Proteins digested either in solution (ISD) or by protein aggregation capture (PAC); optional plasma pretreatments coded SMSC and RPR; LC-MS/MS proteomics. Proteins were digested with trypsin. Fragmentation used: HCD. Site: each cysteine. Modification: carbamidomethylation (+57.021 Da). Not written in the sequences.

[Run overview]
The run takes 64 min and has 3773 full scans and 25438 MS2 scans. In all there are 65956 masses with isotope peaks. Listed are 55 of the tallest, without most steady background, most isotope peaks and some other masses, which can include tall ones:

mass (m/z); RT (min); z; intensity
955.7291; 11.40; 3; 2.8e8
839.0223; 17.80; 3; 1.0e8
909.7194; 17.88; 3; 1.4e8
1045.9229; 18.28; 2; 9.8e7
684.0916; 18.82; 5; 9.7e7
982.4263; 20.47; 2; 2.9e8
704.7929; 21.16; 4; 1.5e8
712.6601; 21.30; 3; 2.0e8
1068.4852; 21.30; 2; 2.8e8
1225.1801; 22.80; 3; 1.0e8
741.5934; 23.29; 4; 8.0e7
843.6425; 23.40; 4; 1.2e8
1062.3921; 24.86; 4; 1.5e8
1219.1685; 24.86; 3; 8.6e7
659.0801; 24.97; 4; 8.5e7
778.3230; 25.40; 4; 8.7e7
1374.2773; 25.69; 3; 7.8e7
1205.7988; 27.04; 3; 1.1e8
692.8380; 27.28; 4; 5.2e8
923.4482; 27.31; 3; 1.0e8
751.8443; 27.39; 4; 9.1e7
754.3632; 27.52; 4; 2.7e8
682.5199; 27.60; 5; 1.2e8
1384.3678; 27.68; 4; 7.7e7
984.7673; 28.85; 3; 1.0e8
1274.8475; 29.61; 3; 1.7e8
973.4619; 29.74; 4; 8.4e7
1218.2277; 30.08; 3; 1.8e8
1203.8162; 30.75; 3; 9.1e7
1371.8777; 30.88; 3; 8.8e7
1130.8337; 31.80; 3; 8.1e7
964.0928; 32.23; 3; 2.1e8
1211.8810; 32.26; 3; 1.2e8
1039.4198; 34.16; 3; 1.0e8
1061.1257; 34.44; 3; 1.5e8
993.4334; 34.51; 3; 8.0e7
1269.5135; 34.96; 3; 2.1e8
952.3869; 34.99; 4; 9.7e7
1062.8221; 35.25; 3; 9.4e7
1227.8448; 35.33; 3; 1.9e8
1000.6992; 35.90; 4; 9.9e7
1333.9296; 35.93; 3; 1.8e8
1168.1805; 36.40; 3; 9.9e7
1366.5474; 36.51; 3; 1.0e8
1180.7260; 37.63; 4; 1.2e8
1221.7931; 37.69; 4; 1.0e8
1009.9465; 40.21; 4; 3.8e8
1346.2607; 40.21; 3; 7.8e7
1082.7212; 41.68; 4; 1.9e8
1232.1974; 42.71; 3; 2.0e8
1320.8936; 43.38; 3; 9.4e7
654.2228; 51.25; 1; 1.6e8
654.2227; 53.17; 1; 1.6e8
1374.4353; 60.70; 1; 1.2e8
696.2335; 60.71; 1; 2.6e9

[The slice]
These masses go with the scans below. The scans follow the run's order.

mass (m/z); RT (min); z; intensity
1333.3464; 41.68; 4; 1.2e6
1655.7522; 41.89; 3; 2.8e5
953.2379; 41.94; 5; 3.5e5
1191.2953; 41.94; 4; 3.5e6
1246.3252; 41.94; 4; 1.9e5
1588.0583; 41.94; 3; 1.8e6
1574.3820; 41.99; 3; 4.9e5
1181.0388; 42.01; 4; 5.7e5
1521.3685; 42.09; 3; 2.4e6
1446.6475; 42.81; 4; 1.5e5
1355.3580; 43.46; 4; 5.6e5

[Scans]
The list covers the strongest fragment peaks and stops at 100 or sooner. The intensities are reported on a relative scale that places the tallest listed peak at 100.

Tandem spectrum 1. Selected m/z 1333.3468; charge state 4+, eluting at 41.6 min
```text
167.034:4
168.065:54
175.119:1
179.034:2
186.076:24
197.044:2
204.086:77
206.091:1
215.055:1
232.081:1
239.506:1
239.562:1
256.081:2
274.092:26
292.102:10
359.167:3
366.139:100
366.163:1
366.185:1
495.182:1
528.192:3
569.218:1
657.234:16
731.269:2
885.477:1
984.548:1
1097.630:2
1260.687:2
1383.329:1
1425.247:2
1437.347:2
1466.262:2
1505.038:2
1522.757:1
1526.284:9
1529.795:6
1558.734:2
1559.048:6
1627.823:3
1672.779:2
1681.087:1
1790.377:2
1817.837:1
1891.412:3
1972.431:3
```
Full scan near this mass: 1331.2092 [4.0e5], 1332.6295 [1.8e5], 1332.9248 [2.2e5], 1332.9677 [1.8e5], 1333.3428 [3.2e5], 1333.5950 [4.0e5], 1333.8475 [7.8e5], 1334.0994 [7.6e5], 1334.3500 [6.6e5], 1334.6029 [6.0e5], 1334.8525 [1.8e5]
First choice: RSDSVILNVLYGPDAPTISPLN(+2481.89)TSYR, probability 90%
Peak labels: 366.139 ox HexHexNAc | 204.086 ox HexNAc | 168.065 ox HexNAc-2H2O | 274.092 ox NeuAc-H2O | 186.076 ox HexNAc-H2O | 657.234 ox HexHexNAcNeuAc | 292.102 ox NeuAc | 1526.284 Y1++ | 1529.795 b14 | 528.192 ox Hex2HexNAc | 359.167 b3 | 1627.823 Y2++ | 1260.687 b11 | 1097.630 b10 | 175.119 y1 | 885.477 b8 | 984.548 b9

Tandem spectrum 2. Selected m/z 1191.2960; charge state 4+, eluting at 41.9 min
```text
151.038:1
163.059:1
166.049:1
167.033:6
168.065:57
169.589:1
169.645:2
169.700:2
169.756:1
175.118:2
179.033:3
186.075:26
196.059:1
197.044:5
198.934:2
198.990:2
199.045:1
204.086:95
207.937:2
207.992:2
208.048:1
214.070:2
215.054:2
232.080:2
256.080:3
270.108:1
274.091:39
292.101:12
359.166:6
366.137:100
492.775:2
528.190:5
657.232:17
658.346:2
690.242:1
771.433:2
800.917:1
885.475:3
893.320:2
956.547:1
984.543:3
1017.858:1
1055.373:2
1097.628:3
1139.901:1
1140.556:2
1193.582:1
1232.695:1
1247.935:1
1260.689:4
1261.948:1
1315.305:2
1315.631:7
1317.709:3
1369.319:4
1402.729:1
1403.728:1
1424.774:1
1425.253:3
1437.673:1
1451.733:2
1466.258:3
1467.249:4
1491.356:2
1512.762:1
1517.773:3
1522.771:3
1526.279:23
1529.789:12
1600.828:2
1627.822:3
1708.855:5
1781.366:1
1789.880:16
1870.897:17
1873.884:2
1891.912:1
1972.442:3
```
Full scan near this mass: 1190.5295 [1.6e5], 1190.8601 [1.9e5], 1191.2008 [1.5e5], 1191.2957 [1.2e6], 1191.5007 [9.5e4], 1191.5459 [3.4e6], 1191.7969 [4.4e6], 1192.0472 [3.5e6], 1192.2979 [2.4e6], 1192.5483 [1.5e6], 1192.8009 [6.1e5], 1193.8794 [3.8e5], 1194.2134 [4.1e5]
First choice: RSDSVILNVLYGPDAPTISPLN(+1913.68)TSYR, probability 90%
Peak labels: 366.137 ox HexHexNAc | 204.086 ox HexNAc | 168.065 ox HexNAc-2H2O | 274.091 ox NeuAc-H2O | 186.075 ox HexNAc-H2O | 1526.279 Y1++ | 657.232 ox HexHexNAcNeuAc | 1870.897 Y5++ | 1789.880 Y4++ | 292.101 ox NeuAc | 1529.789 b14 | 359.166 b3 | 1708.855 Y3++ | 528.190 ox Hex2HexNAc | 1260.689 b11 | 984.543 b9 | 1097.628 b10 | 1627.822 Y2++ | 885.475 b8 | 1317.709 b12 | 175.118 y1 | 1600.828 b15 | 658.346 b6 | 771.433 b7 | 492.775 b9++ | 956.547 a9 | 1512.762 b14-NH3 | 1193.582 Y4+++ | 800.917 b15++ | 270.108 internal GPD | 1232.695 a11 | 1017.858 Y1+++

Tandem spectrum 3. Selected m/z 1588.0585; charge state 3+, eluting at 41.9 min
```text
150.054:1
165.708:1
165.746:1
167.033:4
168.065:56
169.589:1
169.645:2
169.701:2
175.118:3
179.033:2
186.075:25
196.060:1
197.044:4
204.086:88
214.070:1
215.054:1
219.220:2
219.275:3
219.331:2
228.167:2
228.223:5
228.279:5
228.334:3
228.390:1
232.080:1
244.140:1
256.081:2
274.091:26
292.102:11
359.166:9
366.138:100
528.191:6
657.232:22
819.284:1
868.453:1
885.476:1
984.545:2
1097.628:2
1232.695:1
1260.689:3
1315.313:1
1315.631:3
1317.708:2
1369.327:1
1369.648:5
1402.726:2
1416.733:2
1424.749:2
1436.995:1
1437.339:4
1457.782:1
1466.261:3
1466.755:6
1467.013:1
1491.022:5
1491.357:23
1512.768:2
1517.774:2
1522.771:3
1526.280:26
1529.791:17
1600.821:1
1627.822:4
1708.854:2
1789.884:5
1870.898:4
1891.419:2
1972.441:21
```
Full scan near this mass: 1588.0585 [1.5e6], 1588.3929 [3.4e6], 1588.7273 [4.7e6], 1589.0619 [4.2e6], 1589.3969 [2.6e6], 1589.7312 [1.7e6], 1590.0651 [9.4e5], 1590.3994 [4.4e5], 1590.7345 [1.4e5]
First choice: RSDSVILNVLYGPDAPTISPLN(+1913.68)TSYR, probability 90%
Peak labels: 366.138 ox HexHexNAc | 204.086 ox HexNAc | 168.065 ox HexNAc-2H2O | 274.091 ox NeuAc-H2O | 1526.280 Y1++ | 186.075 ox HexNAc-H2O | 657.232 ox HexHexNAcNeuAc | 1529.791 b14 | 292.102 ox NeuAc | 359.166 b3 | 528.191 ox Hex2HexNAc | 1789.884 Y4++ | 1627.822 Y2++ | 1870.898 Y5++ | 175.118 y1 | 1260.689 b11 | 1708.854 Y3++ | 1424.749 Y0++ | 1097.628 b10 | 1512.768 b14-NH3 | 984.545 b9 | 1317.708 b12 | 1600.821 b15 | 885.476 b8 | 244.140 b2 | 1232.695 a11 | 868.453 b8-NH3

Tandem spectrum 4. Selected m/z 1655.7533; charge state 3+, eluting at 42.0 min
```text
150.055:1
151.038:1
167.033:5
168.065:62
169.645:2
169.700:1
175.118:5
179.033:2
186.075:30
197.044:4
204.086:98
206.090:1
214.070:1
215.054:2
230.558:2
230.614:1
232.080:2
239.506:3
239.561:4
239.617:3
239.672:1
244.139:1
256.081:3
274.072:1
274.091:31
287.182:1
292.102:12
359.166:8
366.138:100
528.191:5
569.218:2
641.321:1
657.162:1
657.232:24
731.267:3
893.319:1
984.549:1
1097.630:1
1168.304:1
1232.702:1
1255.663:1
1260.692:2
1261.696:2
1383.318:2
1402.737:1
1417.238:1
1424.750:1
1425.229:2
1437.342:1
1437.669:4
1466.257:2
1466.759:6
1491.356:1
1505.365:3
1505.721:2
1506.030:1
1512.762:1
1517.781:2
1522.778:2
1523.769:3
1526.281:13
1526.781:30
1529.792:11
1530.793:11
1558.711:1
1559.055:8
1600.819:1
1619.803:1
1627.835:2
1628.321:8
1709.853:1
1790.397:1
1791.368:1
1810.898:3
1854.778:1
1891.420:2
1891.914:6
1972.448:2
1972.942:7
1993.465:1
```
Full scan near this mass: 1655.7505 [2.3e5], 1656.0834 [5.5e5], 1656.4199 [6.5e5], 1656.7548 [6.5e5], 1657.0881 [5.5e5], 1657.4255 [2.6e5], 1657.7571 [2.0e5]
First choice: RSDSVILNVLYGPDAPTISPLN(+2116.76)TSYR, probability 90%
Peak labels: 366.138 ox HexHexNAc | 204.086 ox HexNAc | 168.065 ox HexNAc-2H2O | 274.091 ox NeuAc-H2O | 1526.781 Y1++ isotope | 186.075 ox HexNAc-H2O | 657.232 ox HexHexNAcNeuAc | 1526.281 Y1++ | 292.102 ox NeuAc | 1530.793 b14 isotope | 1529.792 b14 | 359.166 b3 | 528.191 ox Hex2HexNAc | 175.118 y1 | 1261.696 b11 isotope | 1260.692 b11 | 1097.630 b10 | 1512.762 b14-NH3 | 244.139 b2 | 984.549 b9 | 641.321 b6-NH3 | 1600.819 b15 | 1232.702 a11 | 1424.750 Y0++

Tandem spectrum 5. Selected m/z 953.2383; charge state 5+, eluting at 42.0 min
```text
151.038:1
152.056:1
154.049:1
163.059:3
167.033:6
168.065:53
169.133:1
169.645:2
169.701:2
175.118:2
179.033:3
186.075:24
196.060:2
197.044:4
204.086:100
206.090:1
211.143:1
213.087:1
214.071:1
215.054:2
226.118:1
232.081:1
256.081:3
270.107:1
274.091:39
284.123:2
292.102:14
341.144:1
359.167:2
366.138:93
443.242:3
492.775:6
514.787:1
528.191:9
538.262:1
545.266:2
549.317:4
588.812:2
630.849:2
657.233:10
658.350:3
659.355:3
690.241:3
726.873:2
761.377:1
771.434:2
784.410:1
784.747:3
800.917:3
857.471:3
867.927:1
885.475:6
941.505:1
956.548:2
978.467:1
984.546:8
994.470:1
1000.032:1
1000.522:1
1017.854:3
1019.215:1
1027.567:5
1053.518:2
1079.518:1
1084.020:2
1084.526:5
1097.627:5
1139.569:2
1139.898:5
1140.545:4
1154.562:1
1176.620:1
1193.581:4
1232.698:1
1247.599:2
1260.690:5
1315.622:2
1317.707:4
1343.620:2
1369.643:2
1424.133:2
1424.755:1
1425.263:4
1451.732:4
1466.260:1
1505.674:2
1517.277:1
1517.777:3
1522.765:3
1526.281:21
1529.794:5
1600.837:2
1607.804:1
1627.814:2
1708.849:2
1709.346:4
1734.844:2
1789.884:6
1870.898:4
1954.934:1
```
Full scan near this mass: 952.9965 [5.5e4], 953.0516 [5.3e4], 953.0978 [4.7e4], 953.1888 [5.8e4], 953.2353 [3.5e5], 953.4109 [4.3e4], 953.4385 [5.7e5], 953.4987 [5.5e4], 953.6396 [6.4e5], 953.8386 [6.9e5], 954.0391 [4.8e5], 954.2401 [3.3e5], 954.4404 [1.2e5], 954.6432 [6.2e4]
First choice: RSDSVILNVLYGPDAPTISPLN(+1913.68)TSYR, probability 90%
Peak labels: 204.086 ox HexNAc | 366.138 ox HexHexNAc | 168.065 ox HexNAc-2H2O | 274.091 ox NeuAc-H2O | 186.075 ox HexNAc-H2O | 1526.281 Y1++ | 292.102 ox NeuAc | 657.233 ox HexHexNAcNeuAc | 528.191 ox Hex2HexNAc | 984.546 b9 | 885.475 b8 | 1789.884 Y4++ | 492.775 b9++ | 1097.627 b10 | 1260.690 b11 | 1529.794 b14 | 1139.898 Y3+++ isotope | 1870.898 Y5++ | 1193.581 Y4+++ | 1709.346 Y3++ isotope | 549.317 b10++ | 1317.707 b12 | 659.355 b12++ | 1017.854 Y1+++ | 443.242 b8++ | 658.350 b6 | 800.917 b15++ | 1247.599 Y5+++ | 956.548 a9 | 175.118 y1 | 1600.837 b15 | 1627.814 Y2++ | 630.849 b11++ | 359.167 b3 | 771.434 b7 | 545.266 b5 | 1139.569 Y3+++ | 284.123 internal PDA | 1708.849 Y3++ | 341.144 internal GPDA | 1000.032 b19++ | 270.107 internal GPD | 1232.698 a11 | 213.087 internal PD | 211.143 internal PL

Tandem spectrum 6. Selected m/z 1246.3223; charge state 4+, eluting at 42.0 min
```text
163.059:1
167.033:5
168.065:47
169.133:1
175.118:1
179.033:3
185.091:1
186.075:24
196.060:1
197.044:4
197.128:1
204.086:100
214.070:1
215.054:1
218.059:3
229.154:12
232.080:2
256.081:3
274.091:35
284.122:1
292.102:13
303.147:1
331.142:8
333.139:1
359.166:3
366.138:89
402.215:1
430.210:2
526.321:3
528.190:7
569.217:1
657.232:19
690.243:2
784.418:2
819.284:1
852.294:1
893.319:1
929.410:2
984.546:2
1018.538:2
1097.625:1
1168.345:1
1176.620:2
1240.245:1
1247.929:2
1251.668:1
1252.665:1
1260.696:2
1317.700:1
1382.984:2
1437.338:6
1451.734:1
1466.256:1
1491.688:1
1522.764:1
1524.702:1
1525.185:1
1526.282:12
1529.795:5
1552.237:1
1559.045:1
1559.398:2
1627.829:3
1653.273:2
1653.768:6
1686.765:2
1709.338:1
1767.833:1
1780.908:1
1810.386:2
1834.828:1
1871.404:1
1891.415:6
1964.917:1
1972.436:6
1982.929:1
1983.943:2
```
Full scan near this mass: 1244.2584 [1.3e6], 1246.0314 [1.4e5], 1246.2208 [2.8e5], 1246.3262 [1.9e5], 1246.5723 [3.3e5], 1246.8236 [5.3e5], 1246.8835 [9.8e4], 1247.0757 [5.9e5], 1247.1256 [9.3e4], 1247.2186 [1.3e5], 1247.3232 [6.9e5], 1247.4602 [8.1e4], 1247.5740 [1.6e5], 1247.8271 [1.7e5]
First choice: RSDSVILNVLYGPDAPTISPLNTSYR with an N-glycan of about 2134 Da, composition not settled, probability 90%
Peak labels: 204.086 ox HexNAc | 366.138 ox HexHexNAc | 168.065 ox HexNAc-2H2O | 186.075 ox HexNAc-H2O | 1526.282 Y1++ | 528.190 ox Hex2HexNAc | 1529.795 b14 | 1627.829 Y2++ | 359.166 b3 | 1260.696 b11 | 984.546 b9 | 1780.908 b17-H2O | 1097.625 b10 | 175.118 y1 | 185.091 internal SP | 284.122 internal PDA | 1317.700 b12

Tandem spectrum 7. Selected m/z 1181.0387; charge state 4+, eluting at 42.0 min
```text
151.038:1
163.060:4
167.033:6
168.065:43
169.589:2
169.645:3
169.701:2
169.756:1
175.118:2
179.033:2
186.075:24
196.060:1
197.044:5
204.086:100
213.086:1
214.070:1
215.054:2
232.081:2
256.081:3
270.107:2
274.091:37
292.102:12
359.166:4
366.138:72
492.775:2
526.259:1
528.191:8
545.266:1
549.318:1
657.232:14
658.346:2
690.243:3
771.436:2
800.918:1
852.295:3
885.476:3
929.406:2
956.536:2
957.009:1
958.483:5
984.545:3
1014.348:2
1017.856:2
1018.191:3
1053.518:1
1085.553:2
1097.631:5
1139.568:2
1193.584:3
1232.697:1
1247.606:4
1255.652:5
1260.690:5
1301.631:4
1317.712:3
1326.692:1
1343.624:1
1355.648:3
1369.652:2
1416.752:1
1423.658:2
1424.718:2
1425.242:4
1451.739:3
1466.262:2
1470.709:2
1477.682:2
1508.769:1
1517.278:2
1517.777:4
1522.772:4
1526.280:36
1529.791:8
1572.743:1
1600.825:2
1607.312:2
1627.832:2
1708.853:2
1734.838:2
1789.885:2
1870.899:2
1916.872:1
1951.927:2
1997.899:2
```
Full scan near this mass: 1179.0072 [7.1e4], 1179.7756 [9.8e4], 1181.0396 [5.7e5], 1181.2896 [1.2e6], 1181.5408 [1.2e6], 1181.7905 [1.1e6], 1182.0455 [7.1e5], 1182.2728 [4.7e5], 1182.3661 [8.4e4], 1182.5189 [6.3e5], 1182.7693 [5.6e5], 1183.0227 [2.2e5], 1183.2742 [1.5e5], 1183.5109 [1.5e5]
First choice: RSDSVILNVLYGPDAPTISPLN(+1872.65)TSYR, probability 90%
Peak labels: 204.086 ox HexNAc | 366.138 ox HexHexNAc | 168.065 ox HexNAc-2H2O | 274.091 ox NeuAc-H2O | 1526.280 Y1++ | 186.075 ox HexNAc-H2O | 657.232 ox HexHexNAcNeuAc | 292.102 ox NeuAc | 1529.791 b14 | 528.191 ox Hex2HexNAc | 1260.690 b11 | 1097.631 b10 | 359.166 b3 | 1247.606 Y5+++ | 984.545 b9 | 1317.712 b12 | 1193.584 Y4+++ | 885.476 b8 | 1018.191 Y1+++ isotope | 658.346 b6 | 1600.825 b15 | 175.118 y1 | 1627.832 Y2++ | 1708.853 Y3++ | 1789.885 Y4++ | 1139.568 Y3+++ | 1870.899 Y5++ | 492.775 b9++ | 270.107 internal GPD | 1085.553 Y2+++ | 1734.838 y16-NH3 | 771.436 b7 | 1017.856 Y1+++ | 1232.697 a11 | 800.918 b15++ | 213.086 internal PD | 549.318 b10++ | 545.266 b5 | 526.259 y4

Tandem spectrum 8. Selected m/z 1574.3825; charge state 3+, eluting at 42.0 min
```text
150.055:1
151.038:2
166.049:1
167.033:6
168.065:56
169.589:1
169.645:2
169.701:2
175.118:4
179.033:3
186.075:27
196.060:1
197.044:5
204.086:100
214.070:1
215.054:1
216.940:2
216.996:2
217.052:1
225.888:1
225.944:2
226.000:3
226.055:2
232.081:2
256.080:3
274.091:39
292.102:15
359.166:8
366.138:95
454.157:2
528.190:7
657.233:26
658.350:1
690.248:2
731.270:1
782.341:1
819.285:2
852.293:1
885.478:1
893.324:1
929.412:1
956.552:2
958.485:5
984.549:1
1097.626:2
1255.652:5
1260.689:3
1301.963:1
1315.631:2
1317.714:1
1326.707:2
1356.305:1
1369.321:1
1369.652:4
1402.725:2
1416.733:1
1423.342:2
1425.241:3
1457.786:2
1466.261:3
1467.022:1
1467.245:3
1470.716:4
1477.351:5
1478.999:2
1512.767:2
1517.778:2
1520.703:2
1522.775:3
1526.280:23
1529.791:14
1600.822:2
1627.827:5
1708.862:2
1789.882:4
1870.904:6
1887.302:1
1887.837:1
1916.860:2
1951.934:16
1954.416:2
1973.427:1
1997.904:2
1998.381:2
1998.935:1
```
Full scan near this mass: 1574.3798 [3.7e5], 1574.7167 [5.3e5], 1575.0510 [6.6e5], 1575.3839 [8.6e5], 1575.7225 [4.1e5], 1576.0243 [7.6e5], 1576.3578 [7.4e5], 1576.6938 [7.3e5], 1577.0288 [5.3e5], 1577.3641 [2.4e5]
First choice: RSDSVILNVLYGPDAPTISPLN(+1872.65)TSYR, probability 90%
Peak labels: 204.086 ox HexNAc | 366.138 ox HexHexNAc | 168.065 ox HexNAc-2H2O | 274.091 ox NeuAc-H2O | 186.075 ox HexNAc-H2O | 657.233 ox HexHexNAcNeuAc | 1526.280 Y1++ | 292.102 ox NeuAc | 1529.791 b14 | 359.166 b3 | 528.190 ox Hex2HexNAc | 1870.904 Y5++ | 1627.827 Y2++ | 1789.882 Y4++ | 175.118 y1 | 1260.689 b11 | 1097.626 b10 | 956.552 a9 | 1512.767 b14-NH3 | 1600.822 b15 | 885.478 b8 | 984.549 b9 | 1317.714 b12 | 658.350 b6

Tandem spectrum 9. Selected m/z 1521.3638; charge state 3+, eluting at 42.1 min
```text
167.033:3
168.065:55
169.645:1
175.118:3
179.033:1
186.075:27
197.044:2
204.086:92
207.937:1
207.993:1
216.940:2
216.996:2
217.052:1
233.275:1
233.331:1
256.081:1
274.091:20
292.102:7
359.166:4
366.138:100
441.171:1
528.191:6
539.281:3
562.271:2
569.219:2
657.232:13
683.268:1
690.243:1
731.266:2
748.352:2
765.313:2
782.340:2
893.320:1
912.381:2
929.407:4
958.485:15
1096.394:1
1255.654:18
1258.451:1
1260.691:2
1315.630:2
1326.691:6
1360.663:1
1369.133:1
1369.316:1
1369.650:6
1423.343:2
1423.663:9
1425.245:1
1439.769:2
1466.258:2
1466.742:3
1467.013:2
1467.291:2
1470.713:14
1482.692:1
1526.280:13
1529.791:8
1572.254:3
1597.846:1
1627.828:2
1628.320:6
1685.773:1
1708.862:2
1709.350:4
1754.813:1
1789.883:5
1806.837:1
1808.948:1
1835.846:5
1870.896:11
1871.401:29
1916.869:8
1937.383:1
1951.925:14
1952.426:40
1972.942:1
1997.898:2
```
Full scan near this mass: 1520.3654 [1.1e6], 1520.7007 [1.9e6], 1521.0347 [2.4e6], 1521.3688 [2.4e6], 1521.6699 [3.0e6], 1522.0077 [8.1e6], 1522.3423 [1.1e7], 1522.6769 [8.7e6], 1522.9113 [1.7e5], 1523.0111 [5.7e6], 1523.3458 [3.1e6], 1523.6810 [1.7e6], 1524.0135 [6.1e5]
First choice: unknown

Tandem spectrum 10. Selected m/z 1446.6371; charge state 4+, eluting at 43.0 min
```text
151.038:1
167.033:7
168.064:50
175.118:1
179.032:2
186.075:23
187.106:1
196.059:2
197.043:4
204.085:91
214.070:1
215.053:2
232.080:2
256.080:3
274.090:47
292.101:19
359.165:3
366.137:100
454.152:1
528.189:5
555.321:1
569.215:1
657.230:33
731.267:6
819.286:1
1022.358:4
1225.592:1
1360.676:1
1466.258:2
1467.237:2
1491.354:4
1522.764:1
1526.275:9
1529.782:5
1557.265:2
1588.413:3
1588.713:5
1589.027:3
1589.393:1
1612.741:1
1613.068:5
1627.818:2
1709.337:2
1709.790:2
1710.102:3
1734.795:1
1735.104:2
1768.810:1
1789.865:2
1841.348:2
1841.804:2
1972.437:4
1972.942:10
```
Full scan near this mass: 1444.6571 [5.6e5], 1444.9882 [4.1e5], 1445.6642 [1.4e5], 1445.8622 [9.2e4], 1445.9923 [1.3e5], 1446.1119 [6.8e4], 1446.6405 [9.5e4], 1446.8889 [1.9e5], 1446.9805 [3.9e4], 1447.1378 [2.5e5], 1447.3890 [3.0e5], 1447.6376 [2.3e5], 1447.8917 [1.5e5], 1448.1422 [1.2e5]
First choice: no peptide assigned

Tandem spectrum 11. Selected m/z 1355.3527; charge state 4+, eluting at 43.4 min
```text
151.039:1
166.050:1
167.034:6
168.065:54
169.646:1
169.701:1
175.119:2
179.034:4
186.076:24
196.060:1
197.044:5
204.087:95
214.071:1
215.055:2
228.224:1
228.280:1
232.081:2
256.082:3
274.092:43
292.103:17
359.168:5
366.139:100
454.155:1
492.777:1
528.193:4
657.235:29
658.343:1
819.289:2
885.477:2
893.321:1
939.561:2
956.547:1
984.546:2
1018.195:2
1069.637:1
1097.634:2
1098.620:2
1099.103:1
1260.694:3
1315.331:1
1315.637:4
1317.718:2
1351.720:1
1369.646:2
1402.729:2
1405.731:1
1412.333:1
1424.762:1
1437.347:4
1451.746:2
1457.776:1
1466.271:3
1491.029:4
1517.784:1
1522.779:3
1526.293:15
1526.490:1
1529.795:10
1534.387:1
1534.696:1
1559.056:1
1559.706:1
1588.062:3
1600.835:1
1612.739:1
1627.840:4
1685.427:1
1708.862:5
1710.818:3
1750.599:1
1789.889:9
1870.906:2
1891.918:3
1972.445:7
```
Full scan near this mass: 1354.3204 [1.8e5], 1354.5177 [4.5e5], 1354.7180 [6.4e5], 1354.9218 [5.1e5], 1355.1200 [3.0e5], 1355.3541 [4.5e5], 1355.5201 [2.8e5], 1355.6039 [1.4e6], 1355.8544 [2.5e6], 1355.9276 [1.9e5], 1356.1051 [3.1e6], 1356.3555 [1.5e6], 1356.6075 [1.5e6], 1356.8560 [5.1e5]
First choice: RSDSVILNVLYGPDAPTISPLN(+2569.90)TSYR, probability 90%
Peak labels: 366.139 ox HexHexNAc | 204.087 ox HexNAc | 168.065 ox HexNAc-2H2O | 274.092 ox NeuAc-H2O | 657.235 ox HexHexNAcNeuAc | 186.076 ox HexNAc-H2O | 292.103 ox NeuAc | 1526.293 Y1++ | 1529.795 b14 | 1789.889 Y4++ | 359.168 b3 | 1708.862 Y3++ | 528.193 ox Hex2HexNAc | 1260.694 b11 | 1097.634 b10 | 175.119 y1 | 984.546 b9 | 1870.906 Y5++ | 885.477 b8 | 1317.718 b12 | 1600.835 b15 | 492.777 b9++ | 956.547 a9 | 1069.637 a10

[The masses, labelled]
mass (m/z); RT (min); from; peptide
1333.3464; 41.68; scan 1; RSDSVILNVLYGPDAPTISPLN(+2481.89)TSYR
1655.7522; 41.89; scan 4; RSDSVILNVLYGPDAPTISPLN(+2116.76)TSYR
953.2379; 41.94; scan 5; RSDSVILNVLYGPDAPTISPLN(+1913.68)TSYR
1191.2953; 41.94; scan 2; RSDSVILNVLYGPDAPTISPLN(+1913.68)TSYR
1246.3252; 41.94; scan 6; RSDSVILNVLYGPDAPTISPLNTSYR with an N-glycan of about 2134 Da, composition not settled
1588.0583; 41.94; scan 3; RSDSVILNVLYGPDAPTISPLN(+1913.68)TSYR
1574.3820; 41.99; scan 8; RSDSVILNVLYGPDAPTISPLN(+1872.65)TSYR
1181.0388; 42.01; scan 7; RSDSVILNVLYGPDAPTISPLN(+1872.65)TSYR
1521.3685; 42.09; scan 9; no label
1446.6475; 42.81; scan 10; no label
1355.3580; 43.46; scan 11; RSDSVILNVLYGPDAPTISPLN(+2569.90)TSYR